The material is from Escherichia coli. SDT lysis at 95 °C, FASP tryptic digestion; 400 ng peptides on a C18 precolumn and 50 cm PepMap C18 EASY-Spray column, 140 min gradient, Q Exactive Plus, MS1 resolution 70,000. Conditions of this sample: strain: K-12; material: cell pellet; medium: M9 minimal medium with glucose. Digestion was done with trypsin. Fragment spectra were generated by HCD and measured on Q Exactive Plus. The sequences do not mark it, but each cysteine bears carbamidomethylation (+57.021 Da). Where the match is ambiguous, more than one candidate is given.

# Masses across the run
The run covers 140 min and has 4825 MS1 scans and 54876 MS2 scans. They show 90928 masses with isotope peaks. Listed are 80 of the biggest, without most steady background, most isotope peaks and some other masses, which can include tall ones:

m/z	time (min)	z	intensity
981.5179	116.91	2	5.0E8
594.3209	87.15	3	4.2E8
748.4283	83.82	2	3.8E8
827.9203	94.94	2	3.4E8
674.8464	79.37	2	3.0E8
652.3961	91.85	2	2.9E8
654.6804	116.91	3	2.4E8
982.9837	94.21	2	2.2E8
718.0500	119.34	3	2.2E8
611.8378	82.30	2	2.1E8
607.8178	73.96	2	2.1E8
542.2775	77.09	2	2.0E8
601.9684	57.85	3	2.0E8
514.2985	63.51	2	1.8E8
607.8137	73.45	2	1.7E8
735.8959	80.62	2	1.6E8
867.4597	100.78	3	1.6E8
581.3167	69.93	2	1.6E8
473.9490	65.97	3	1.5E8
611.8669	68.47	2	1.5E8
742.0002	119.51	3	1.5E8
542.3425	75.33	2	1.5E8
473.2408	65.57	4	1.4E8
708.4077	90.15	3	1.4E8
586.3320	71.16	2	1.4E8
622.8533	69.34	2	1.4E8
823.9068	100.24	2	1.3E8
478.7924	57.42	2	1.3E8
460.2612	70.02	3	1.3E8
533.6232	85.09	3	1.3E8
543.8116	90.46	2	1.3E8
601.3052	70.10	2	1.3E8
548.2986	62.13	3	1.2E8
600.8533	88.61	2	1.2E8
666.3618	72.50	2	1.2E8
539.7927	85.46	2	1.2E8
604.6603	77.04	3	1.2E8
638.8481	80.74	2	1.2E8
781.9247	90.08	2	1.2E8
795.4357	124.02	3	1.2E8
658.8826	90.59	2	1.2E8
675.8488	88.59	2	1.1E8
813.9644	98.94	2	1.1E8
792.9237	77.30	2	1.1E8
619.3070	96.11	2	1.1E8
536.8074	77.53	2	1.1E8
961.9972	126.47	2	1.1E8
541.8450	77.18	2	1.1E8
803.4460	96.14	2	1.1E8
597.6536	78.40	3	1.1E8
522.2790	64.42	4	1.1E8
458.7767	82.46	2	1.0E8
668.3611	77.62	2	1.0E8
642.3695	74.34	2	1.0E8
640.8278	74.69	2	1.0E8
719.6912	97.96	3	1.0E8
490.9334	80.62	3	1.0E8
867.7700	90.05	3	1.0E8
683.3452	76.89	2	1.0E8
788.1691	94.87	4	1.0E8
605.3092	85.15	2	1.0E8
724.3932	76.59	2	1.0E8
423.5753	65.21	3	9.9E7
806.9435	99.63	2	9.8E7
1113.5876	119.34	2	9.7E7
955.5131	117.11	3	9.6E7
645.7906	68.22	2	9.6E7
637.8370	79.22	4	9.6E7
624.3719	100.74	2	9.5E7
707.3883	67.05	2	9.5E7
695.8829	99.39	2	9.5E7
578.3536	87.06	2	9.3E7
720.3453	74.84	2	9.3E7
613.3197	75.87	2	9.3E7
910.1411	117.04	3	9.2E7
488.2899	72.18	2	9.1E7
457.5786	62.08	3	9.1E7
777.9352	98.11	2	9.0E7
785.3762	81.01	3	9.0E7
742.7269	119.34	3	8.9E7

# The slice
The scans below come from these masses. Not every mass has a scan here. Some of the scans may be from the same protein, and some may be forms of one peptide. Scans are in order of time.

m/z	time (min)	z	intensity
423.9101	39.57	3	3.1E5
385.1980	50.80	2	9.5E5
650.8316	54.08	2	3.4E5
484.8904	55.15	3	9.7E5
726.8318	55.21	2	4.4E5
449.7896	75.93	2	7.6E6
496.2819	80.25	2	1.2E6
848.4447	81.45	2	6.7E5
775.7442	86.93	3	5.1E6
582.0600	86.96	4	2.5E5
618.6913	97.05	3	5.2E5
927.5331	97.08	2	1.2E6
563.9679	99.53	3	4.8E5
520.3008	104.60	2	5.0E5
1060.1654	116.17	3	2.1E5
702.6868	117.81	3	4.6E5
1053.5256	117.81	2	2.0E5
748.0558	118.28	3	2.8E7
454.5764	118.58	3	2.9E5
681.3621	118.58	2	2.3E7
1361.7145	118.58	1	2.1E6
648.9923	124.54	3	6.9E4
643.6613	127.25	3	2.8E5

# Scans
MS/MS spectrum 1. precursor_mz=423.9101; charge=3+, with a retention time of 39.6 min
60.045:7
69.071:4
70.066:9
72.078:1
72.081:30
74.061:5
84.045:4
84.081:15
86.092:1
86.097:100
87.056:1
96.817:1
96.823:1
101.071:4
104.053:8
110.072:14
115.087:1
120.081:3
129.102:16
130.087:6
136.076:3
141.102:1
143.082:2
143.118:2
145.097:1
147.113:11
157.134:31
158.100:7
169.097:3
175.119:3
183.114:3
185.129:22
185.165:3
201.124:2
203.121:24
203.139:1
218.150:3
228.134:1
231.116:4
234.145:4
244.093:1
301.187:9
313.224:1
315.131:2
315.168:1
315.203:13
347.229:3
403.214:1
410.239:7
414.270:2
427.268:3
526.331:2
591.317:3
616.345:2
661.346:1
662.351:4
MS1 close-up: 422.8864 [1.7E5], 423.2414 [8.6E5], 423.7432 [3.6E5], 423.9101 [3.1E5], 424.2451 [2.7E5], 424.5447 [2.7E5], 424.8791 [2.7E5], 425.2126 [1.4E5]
ID: KAINVSDQVPAK
Confidence: near certain
Alternatives: none
From: Bifunctional chorismate mutase/prephenate dehydratase (pheA, P0A9J9)
Labelled peaks: immonium S = 60.045; immonium P = 70.066; immonium V = 72.081; y1^2 = 74.061; immonium Q-NH3 = 84.045; immonium K-NH3 = 84.081; immonium L/I = 86.097; immonium N = 87.056; immonium Q = 101.071; y1-H2O = 129.102; y1-NH3 = 130.087; internal-PA-CO = 141.102; y1 = 147.113; internal-AI-CO = 157.134; internal-PA = 169.097; b2-NH3 = 183.114; internal-AI = 185.129; y2-NH3 = 201.124; y2 = 218.150; internal-IN = 228.134; internal-DQ = 244.093; b3 = 313.224; y3 = 315.203; b4-NH3 = 410.239; y4 = 414.270; b4 = 427.268; b5 = 526.331

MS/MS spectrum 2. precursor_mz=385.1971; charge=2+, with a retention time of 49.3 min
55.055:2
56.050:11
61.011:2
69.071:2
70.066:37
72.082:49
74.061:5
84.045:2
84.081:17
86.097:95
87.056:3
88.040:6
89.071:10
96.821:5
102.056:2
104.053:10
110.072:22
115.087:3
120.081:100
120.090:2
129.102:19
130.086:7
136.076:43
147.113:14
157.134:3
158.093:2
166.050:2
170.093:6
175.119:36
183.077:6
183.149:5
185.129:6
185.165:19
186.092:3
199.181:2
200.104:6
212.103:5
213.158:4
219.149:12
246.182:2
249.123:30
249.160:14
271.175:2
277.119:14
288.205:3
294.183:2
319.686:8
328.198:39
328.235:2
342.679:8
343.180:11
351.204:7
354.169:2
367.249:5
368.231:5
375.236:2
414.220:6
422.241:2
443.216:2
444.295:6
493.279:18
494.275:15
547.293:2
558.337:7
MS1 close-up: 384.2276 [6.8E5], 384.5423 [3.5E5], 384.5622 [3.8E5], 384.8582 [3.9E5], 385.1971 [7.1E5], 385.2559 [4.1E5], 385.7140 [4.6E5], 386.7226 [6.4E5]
ID: FEAAGFK
Confidence: near certain
Alternatives: none
From: Nucleoside diphosphate kinase (ndk, P0A764)
Labelled peaks: immonium E-H2O = 84.045; immonium K-NH3 = 84.081; immonium E = 102.056; immonium F = 120.081; y1-H2O = 129.102; y1-NH3 = 130.086; y1 = 147.113; internal-AAG = 200.104; a2 = 249.123; b2 = 277.119; y2 = 294.183; y3 = 351.204; y4 = 422.241; y5 = 493.279

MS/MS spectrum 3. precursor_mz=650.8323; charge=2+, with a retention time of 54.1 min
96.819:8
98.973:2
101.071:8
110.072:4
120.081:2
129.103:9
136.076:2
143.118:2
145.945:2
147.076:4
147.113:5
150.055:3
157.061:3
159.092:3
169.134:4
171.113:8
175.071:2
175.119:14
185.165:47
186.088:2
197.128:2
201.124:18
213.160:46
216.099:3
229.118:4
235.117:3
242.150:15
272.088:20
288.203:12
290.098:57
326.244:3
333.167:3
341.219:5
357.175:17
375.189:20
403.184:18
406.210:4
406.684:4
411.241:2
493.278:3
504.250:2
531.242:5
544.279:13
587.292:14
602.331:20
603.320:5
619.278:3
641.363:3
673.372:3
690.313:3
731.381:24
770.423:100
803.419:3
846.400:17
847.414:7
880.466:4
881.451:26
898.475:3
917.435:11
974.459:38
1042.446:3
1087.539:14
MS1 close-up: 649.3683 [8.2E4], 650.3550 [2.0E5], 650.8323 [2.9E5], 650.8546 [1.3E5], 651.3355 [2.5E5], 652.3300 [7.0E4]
ID: SSDIQPAPVAGMK
Confidence: near certain
Alternatives: none
From: Thiol:disulfide interchange protein DsbC (dsbC, P0AEG7)
Labelled peaks: immonium Q = 101.071; y1-H2O = 129.103; a2 = 147.076; y1 = 147.113; b2-H2O = 157.061; b2 = 175.071; b3-H2O = 272.088; b3 = 290.098; internal-DIQ = 357.175; a4 = 375.189; b4 = 403.184; y4 = 406.210; internal-PAPVAG = 493.278; b5 = 531.242; y6 = 602.331; y7 = 673.372; y8 = 770.423; y9-NH3 = 881.451; y9 = 898.475
Probable second peptide in the scan: LVIGADGANSQVR (2+), giving y1 = 175.119; b2 = 213.160; b3 = 326.244; y5 = 603.320; y7 = 731.381; y10 = 974.459

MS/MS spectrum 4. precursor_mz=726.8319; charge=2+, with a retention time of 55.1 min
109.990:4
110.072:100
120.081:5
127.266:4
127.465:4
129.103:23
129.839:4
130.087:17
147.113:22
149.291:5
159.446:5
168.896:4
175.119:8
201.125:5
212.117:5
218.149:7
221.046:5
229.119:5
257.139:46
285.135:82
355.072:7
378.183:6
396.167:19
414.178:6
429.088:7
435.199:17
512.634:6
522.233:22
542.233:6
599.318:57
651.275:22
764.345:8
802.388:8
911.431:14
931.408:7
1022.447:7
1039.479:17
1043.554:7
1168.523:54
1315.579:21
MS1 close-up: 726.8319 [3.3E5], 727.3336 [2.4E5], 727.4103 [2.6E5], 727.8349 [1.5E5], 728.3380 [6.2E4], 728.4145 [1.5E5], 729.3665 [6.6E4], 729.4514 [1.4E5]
ID: HFEQFIESGCAK
Confidence: near certain
Alternatives: none
From: Bifunctional chorismate mutase/prephenate dehydratase (pheA, P0A9J9)
Labelled peaks: immonium H = 110.072; immonium F = 120.081; y1-H2O = 129.103; y1-NH3 = 130.087; y1 = 147.113; y2-NH3 = 201.125; y2 = 218.149; a2 = 257.139; b2 = 285.135; y3 = 378.183; b3-H2O = 396.167; b3 = 414.178; y4 = 435.199; y5 = 522.233; b4 = 542.233; y6 = 651.275; b6 = 802.388; y8 = 911.431; y9-NH3 = 1022.447; y9 = 1039.479; y10 = 1168.523; y11 = 1315.579

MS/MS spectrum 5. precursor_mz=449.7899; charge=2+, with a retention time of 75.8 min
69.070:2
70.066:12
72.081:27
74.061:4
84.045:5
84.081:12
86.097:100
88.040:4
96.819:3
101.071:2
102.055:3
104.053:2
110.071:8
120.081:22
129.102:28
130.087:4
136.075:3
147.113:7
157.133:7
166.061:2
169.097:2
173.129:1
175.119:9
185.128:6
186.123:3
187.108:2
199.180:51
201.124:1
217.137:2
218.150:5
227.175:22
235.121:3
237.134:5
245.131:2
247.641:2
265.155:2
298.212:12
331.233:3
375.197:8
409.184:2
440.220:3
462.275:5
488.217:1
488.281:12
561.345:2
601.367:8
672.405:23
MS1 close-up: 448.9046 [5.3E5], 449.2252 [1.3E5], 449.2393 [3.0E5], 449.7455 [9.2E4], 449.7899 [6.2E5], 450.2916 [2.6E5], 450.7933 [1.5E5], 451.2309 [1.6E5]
ID: LLALLAER
Confidence: near certain
Alternatives: none
From: Bifunctional chorismate mutase/prephenate dehydratase (pheA, P0A9J9)
Labelled peaks: immonium E-H2O = 84.045; immonium L/I = 86.097; immonium E = 102.055; internal-LA-CO = 157.133; y1 = 175.119; internal-LA = 185.128; a2 = 199.180; b2 = 227.175; b3 = 298.212; y3 = 375.197; y4 = 488.281; y5 = 601.367; y6 = 672.405
Probable second peptide in the scan: VHGDIDFVMLAK (3+), giving y1 = 147.113; y2 = 218.150; b2 = 237.134; y3 = 331.233; b4 = 409.184; y4 = 462.275; y5 = 561.345

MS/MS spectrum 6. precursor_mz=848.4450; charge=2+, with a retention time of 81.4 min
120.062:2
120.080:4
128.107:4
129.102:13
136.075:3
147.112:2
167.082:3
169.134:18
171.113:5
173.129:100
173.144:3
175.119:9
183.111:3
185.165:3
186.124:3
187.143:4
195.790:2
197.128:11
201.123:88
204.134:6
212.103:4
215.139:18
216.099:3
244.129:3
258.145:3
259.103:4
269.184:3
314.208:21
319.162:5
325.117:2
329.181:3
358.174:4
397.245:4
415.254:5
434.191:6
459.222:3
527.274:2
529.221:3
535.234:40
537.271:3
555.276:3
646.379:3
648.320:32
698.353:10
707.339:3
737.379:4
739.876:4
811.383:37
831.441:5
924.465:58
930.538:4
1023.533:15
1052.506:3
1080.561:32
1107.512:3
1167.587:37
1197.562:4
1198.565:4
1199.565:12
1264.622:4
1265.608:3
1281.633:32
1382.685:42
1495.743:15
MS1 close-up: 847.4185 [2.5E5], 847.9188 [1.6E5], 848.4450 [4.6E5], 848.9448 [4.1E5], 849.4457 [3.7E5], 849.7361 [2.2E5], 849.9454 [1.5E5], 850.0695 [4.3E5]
ID: TVLTNSGVLYITDDGK
Confidence: near certain
Alternatives: none
From: Thiol:disulfide interchange protein DsbC (dsbC, P0AEG7)
Labelled peaks: y1-H2O = 129.102; immonium Y = 136.075; y1 = 147.112; a2 = 173.129; b2-H2O = 183.111; y2-H2O = 186.124; internal-LT-CO = 187.143; internal-LT-H2O = 197.128; b2 = 201.123; y2 = 204.134; internal-LT = 215.139; internal-TN = 216.099; internal-SGV = 244.129; internal-NSG = 259.103; b3 = 314.208; y3 = 319.162; internal-LTN = 329.181; internal-NSGV = 358.174; b4-H2O = 397.245; b4 = 415.254; y4 = 434.191; y5 = 535.234; y6 = 648.320; y14-NH3^2 = 739.876; y7 = 811.383; y8 = 924.465; y9 = 1023.533; y10 = 1080.561; y11 = 1167.587; y12-NH3 = 1264.622; y12 = 1281.633; y13 = 1382.685; y14 = 1495.743

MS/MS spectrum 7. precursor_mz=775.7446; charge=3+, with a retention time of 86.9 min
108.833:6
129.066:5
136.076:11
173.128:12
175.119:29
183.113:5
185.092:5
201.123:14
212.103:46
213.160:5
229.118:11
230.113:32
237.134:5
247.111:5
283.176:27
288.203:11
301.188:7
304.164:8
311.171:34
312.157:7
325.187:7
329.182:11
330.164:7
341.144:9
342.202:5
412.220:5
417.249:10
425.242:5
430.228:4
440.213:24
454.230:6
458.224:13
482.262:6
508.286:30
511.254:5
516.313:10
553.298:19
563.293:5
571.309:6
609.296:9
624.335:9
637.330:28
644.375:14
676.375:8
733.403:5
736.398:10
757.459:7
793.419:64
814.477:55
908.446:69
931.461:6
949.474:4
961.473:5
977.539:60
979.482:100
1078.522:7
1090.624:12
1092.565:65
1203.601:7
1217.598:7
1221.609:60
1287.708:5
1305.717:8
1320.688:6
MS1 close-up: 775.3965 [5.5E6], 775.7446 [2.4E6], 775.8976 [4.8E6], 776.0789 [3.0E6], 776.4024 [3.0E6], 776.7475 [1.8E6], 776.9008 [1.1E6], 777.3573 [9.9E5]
ID: SPHVAALGSEAGGTLYGLQVLER
Confidence: near certain
Alternatives: none
From: Bifunctional chorismate mutase/prephenate dehydratase (pheA, P0A9J9)
Labelled peaks: immonium Y = 136.076; y1 = 175.119; b2 = 185.092; y2 = 304.164; internal-VLE = 342.202; y3 = 417.249; y4 = 516.313; b6 = 563.293; b14-H2O^2 = 609.296; y5 = 644.375; b7 = 676.375; b8 = 733.403; y6 = 757.459; y7 = 814.477; b10-H2O = 931.461; b10 = 949.474; y8 = 977.539; y9 = 1090.624; b14-H2O = 1217.598; y12-H2O = 1287.708; y12 = 1305.717
Probable second peptide in the scan: GATVELADGVEGYLR (2+), giving b2 = 129.066; b3 = 230.113; y2 = 288.203; b4 = 329.182; b5 = 458.224; y4 = 508.286; b6 = 571.309; y5 = 637.330; y6 = 736.398; y7 = 793.419; y8 = 908.446; y9 = 979.482; y10 = 1092.565; y11 = 1221.609; y12 = 1320.688

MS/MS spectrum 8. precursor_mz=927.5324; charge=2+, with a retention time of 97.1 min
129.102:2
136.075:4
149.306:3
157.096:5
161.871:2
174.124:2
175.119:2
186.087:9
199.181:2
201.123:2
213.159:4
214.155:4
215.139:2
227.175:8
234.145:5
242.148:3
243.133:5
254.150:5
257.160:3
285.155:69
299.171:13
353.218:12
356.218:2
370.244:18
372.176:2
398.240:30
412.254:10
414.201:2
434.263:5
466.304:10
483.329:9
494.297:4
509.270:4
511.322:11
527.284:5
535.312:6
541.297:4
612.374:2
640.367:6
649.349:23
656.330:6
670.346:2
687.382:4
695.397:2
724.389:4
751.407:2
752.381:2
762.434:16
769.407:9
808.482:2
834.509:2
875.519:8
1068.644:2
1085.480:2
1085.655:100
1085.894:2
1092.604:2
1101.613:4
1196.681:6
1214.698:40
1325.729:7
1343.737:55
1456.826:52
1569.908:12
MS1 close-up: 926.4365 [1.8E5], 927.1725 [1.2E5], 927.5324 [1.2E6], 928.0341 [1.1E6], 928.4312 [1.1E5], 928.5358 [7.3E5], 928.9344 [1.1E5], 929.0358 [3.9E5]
ID: VGQILEEPLLINTSLSK
Confidence: near certain
Alternatives: none
From: Dipeptide transport ATP-binding protein DppF (dppF, P37313)
Labelled peaks: a2 = 129.102; b2 = 157.096; internal-GQ = 186.087; internal-IL-CO = 199.181; internal-SL = 201.123; internal-QI-CO = 214.155; internal-LE-CO = 215.139; internal-IL = 227.175; y2 = 234.145; internal-QI = 242.148; internal-LE = 243.133; a3 = 257.160; b3 = 285.155; internal-GQI = 299.171; internal-ILE = 356.218; a4 = 370.244; internal-LEE = 372.176; b4 = 398.240; internal-GQIL = 412.254; y4 = 434.263; a5 = 483.329; b5-NH3 = 494.297; b5 = 511.322; y5 = 535.312; a6 = 612.374; b6 = 640.367; y6 = 649.349; b7-NH3 = 752.381; y7 = 762.434; b7 = 769.407; y8 = 875.519; y10 = 1085.655; y11-H2O = 1196.681; y11 = 1214.698; y12-H2O = 1325.729; y12 = 1343.737; y13 = 1456.826; y14 = 1569.908

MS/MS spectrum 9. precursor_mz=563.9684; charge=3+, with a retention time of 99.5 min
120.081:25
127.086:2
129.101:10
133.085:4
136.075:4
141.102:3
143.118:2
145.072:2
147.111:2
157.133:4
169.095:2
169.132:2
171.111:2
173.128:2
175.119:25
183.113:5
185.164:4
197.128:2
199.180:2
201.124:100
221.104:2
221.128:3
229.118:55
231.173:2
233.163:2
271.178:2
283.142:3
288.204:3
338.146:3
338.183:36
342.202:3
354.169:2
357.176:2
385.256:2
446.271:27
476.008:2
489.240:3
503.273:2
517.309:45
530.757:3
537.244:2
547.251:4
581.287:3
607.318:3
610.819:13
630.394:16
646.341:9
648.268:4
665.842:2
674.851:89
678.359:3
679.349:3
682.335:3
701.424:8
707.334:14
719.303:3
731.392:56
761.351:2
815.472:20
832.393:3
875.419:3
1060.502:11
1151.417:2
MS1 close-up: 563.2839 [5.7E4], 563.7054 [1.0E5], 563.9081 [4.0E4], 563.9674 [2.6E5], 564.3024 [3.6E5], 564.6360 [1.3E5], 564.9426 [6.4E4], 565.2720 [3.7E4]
ID: unidentified

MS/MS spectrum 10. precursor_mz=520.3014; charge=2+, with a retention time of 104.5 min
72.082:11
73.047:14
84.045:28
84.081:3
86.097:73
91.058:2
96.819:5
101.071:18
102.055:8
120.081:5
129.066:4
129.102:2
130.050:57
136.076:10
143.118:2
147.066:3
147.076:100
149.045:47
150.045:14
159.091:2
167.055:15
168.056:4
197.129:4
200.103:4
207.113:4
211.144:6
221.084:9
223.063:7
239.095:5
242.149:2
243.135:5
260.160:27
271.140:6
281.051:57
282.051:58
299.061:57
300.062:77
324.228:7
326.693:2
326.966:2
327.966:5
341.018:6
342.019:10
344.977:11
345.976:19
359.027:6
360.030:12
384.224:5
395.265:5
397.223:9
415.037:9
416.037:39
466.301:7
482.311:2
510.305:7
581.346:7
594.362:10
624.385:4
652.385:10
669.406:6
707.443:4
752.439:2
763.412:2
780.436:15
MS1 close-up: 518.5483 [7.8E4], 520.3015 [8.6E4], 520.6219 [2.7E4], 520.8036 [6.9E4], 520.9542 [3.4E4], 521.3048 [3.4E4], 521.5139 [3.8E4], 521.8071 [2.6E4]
ID: WPLIAAQLQ
Confidence: near certain
Alternatives: none
From: Nucleoid occlusion factor SlmA (slmA, Q8X580)
Labelled peaks: immonium Q-NH3 = 84.045; immonium L/I = 86.097; immonium Q = 101.071; y1-H2O = 129.066; y1-NH3 = 130.050; y1 = 147.076; immonium W = 159.091; y2-H2O = 242.149; y2-NH3 = 243.135; y2 = 260.160; internal-AAQ = 271.140; internal-PLI = 324.228; internal-IAAQ = 384.224; internal-PLIA = 395.265; b3 = 397.223; internal-PLIAA = 466.301; a4 = 482.311; b4 = 510.305; b5 = 581.346; internal-PLIAAQ = 594.362; a6 = 624.385; b6 = 652.385; b7-NH3 = 763.412; b7 = 780.436

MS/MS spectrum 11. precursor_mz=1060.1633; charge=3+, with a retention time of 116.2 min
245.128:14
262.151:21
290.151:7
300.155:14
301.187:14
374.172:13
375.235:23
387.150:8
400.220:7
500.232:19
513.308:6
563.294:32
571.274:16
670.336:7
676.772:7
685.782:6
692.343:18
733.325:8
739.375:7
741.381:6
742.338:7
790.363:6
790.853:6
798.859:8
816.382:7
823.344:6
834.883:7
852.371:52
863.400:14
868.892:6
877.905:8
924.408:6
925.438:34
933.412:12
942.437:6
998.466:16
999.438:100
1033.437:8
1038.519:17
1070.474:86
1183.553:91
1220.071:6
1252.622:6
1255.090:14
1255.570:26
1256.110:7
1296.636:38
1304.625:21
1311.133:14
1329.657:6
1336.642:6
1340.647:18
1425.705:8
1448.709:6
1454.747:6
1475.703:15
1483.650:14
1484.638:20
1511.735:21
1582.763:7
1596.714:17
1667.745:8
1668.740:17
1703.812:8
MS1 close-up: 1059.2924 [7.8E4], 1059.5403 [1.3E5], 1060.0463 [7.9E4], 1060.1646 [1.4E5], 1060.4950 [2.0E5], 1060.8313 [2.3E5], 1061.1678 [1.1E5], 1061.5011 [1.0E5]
ID: MREGEGYTTDETLLASQILAFCEGMLSR
Confidence: near certain
Alternatives: none
From: Nucleoid occlusion factor SlmA (slmA, Q8X580)
Labelled peaks: y2-NH3 = 245.128; y2 = 262.151; y3 = 375.235; internal-LASQ = 400.220; y8^2 = 500.232; y5 = 563.294; b12-H2O^2 = 676.772; b12^2 = 685.782; y6 = 692.343; b13-H2O^2 = 733.325; b14-NH3^2 = 790.363; b14^2 = 798.859; b7 = 823.344; y7 = 852.371; b16-H2O^2 = 868.892; b16^2 = 877.905; b17-NH3^2 = 933.412; b18^2 = 998.466; y8 = 999.438; y9 = 1070.474; y10 = 1183.553; y11 = 1296.636; b13 = 1483.650; y13 = 1511.735; y14 = 1582.763; b14 = 1596.714; b15 = 1667.745

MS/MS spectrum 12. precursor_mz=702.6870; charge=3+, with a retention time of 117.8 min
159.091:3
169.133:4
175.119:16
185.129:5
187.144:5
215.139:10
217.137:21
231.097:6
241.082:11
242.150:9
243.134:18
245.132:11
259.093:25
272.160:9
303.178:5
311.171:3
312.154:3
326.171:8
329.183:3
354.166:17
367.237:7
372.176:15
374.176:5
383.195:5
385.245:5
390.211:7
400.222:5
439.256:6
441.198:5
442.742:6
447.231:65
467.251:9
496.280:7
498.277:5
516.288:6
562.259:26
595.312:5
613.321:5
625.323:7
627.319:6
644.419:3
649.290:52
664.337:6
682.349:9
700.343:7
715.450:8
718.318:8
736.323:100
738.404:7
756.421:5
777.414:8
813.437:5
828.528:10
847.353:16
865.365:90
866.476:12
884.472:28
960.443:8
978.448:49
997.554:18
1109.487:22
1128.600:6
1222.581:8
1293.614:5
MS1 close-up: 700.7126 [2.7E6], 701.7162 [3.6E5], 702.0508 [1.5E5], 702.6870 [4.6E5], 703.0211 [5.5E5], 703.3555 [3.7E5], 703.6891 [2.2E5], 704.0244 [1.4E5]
ID: EEILQSLALMLESSDGSQR
Confidence: near certain
Alternatives: none
From: Nucleoid occlusion factor SlmA (slmA, Q8X580)
Labelled peaks: y1 = 175.119; internal-LA = 185.129; internal-EI-CO = 215.139; internal-LM-CO = 217.137; a2 = 231.097; b2-H2O = 241.082; internal-LQ = 242.150; internal-EI = 243.134; internal-LM = 245.132; b2 = 259.093; internal-SLA = 272.160; y2 = 303.178; internal-LQS-H2O = 311.171; internal-LQS = 329.183; b3-H2O = 354.166; b3 = 372.176; internal-MLE = 374.176; internal-SLAL = 385.245; y3 = 390.211; internal-QSLA = 400.222; y4 = 447.231; b4-H2O = 467.251; y5 = 562.259; b5-H2O = 595.312; b5 = 613.321; y6 = 649.290; b6-H2O = 682.349; b6 = 700.343; y7-H2O = 718.318; y7 = 736.323; b7 = 813.437; y8-H2O = 847.353; y8 = 865.365; b8 = 884.472; y9-H2O = 960.443; y9 = 978.448; b9 = 997.554; y10 = 1109.487; b10 = 1128.600; y11 = 1222.581; y12 = 1293.614

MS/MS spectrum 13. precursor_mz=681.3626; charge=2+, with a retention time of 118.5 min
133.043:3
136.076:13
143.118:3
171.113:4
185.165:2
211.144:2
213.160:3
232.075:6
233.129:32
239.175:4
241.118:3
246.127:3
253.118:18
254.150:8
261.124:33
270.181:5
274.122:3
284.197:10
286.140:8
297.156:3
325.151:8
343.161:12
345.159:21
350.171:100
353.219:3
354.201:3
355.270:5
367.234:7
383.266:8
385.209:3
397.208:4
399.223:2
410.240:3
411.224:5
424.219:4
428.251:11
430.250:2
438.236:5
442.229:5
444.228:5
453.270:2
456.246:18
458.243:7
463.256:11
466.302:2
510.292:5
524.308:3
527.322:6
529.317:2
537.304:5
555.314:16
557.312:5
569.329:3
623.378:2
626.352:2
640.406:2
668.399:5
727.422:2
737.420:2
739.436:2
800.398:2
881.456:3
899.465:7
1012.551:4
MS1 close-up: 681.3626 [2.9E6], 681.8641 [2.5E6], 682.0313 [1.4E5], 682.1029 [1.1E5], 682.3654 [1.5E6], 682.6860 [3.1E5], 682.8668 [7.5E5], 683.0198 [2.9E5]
ID: GDLGLVIACLPYA
Confidence: near certain
Alternatives: none
From: Large ribosomal subunit protein bL35 (rpmI, P0A7Q2)
Labelled peaks: immonium C(cam) = 133.043; immonium Y = 136.076; internal-LG-CO = 143.118; internal-LG = 171.113; internal-LV-CO = 185.165; internal-LP = 211.144; internal-LV = 213.160; internal-AC = 232.075; internal-PY-CO = 233.129; internal-CL-CO = 246.127; y2 = 253.118; internal-PY = 261.124; internal-GLV = 270.181; internal-CL = 274.122; internal-LGL = 284.197; b3 = 286.140; b4-H2O = 325.151; b4 = 343.161; internal-IAC = 345.159; y3 = 350.171; internal-LGLV = 383.266; internal-DLGL = 399.223; a5 = 428.251; b5-H2O = 438.236; internal-VIAC = 444.228; b5 = 456.246; internal-IACL = 458.243; y4 = 463.256; a6 = 527.322; b6-H2O = 537.304; b6 = 555.314; a7 = 640.406; b7 = 668.399; b8 = 739.436; b9-H2O = 881.456; b9 = 899.465; b10 = 1012.551

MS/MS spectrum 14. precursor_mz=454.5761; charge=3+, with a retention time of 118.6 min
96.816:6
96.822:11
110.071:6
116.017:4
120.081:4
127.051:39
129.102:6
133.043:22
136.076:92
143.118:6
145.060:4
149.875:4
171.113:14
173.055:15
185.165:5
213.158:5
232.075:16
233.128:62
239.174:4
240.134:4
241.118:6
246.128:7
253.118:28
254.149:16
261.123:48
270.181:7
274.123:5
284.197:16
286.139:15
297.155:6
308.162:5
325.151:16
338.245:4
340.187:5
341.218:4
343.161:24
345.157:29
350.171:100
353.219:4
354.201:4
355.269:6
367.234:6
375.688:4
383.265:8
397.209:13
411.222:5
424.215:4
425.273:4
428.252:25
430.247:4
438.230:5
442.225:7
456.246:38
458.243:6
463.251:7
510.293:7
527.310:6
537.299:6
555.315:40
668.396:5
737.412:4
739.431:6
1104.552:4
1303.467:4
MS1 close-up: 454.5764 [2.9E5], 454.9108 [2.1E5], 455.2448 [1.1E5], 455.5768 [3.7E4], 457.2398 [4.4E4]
The same neutral mass as scan 13, in a different charge state and at about the same time. Shared peaks include scan 13's b4, b5, b6, b7, b8, y2, y3 and y4.
ID: GDLGLVIACLPYA
Confidence: near certain
Alternatives: none
From: Large ribosomal subunit protein bL35 (rpmI, P0A7Q2)
Labelled peaks: immonium C(cam) = 133.043; immonium Y = 136.076; internal-LG-CO = 143.118; a2 = 145.060; internal-LG = 171.113; b2 = 173.055; internal-LV-CO = 185.165; internal-LV = 213.158; internal-AC = 232.075; internal-PY-CO = 233.128; internal-CL-CO = 246.128; y2 = 253.118; internal-PY = 261.123; internal-GLV = 270.181; internal-CL = 274.123; internal-LGL = 284.197; b3 = 286.139; b4-H2O = 325.151; b4 = 343.161; internal-IAC = 345.157; y3 = 350.171; internal-LGLV = 383.265; a5 = 428.252; b5-H2O = 438.230; b5 = 456.246; internal-IACL = 458.243; y4 = 463.251; b6-H2O = 537.299; b6 = 555.315; b7 = 668.396; b8 = 739.431

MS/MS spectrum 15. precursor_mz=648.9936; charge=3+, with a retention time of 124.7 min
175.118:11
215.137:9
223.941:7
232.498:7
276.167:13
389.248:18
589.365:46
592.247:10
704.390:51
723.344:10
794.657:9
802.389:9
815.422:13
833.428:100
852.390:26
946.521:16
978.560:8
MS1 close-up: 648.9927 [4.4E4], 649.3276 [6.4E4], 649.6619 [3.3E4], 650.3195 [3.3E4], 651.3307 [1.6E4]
ID: M(ox)FDSLIEFIEDSLITR
Confidence: near certain
Alternatives: none
From: Nucleoid occlusion factor SlmA (slmA, Q8X580)
Labelled peaks: y1 = 175.118; internal-IT = 215.137; y2 = 276.167; y3 = 389.248; y5 = 589.365; b5-H2O = 592.247; y6 = 704.390; b6 = 723.344; y7-H2O = 815.422; y7 = 833.428; b7 = 852.390; y8 = 946.521

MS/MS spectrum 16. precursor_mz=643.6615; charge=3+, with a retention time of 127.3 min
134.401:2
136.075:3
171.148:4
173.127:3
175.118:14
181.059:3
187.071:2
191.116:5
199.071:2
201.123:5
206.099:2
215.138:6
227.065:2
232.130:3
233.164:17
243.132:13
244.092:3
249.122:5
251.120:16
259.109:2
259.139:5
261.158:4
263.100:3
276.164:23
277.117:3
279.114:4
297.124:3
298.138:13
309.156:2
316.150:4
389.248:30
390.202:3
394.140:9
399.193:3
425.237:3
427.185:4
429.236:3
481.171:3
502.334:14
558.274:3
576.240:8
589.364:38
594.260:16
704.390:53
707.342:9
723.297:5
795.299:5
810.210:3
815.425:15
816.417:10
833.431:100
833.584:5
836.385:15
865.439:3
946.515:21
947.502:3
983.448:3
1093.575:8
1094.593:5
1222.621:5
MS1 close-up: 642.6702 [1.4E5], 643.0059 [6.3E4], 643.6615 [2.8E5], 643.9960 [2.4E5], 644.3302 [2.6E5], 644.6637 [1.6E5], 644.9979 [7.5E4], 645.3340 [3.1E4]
Relative to scan 15, this peptide measures about 16.00 Da lighter. The peaks in common include scan 15's y1, y2, y3, y5, y6, y7 and y8. Moved by the same mass: that scan's b6 to 707.342, b7 to 836.385.
ID: MFDSLIEFIEDSLITR
Confidence: near certain
Alternatives: none
From: Nucleoid occlusion factor SlmA (slmA, Q8X580)
Labelled peaks: internal-SL-CO = 173.127; y1 = 175.118; internal-SL = 201.123; internal-IT = 215.138; internal-FI-CO = 233.164; internal-IE = 243.132; internal-EF-CO = 249.122; a2 = 251.120; y2-NH3 = 259.139; internal-FI = 261.158; internal-FD = 263.100; y2 = 276.164; internal-EF = 277.117; b2 = 279.114; internal-DSL-H2O = 298.138; internal-DSL = 316.150; y3 = 389.248; internal-IEF = 390.202; b3 = 394.140; b4 = 481.171; y4 = 502.334; b5-H2O = 576.240; y5 = 589.364; b5 = 594.260; y6 = 704.390; b6 = 707.342; y7-H2O = 815.425; y7-NH3 = 816.417; y7 = 833.431; b7 = 836.385; y8 = 946.515; b8 = 983.448; y9 = 1093.575; y10 = 1222.621

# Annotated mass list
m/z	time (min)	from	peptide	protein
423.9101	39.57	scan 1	KAINVSDQVPAK	pheA
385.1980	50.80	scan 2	FEAAGFK	ndk
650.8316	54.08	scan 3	SSDIQPAPVAGMK	dsbC
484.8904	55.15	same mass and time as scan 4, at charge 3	HFEQFIESGCAK	pheA
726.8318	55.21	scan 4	HFEQFIESGCAK	pheA
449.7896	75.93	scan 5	LLALLAER	pheA
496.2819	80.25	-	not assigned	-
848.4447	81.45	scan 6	TVLTNSGVLYITDDGK	dsbC
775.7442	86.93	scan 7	SPHVAALGSEAGGTLYGLQVLER	pheA
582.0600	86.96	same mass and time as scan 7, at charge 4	SPHVAALGSEAGGTLYGLQVLER	pheA
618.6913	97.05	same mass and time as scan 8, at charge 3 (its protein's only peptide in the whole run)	VGQILEEPLLINTSLSK	dppF (rests on one peptide)
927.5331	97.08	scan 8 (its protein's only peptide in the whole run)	VGQILEEPLLINTSLSK	dppF (rests on one peptide)
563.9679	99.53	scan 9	not assigned	-
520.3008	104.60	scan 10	WPLIAAQLQ	slmA
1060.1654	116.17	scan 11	MREGEGYTTDETLLASQILAFCEGMLSR	slmA
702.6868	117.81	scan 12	EEILQSLALMLESSDGSQR	slmA
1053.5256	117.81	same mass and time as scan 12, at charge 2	EEILQSLALMLESSDGSQR	slmA
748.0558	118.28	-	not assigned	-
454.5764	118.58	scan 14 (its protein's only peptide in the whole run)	GDLGLVIACLPYA	rpmI (rests on one peptide)
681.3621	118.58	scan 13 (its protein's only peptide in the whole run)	GDLGLVIACLPYA	rpmI (rests on one peptide)
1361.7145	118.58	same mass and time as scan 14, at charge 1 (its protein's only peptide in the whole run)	GDLGLVIACLPYA	rpmI (rests on one peptide)
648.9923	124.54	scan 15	M(ox)FDSLIEFIEDSLITR	slmA
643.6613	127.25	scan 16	MFDSLIEFIEDSLITR	slmA

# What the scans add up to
- Scans 1, 4, 5 and 7: 4 peptides of Bifunctional chorismate mutase/prephenate dehydratase (pheA, P0A9J9). These scans cover residues 21-28, 127-138, 246-268 and 286-297 of its 386 residues.
- Scans 3 and 6: 2 peptides of Thiol:disulfide interchange protein DsbC (dsbC, P0AEG7). These scans cover residues 36-64 of its 236 residues.
- Scans 10, 11, 12, 15 and 16: 4 peptides of Nucleoid occlusion factor SlmA (slmA, Q8X580). These scans cover residues 13-31, 58-73, 145-172 and 190-198 of its 198 residues.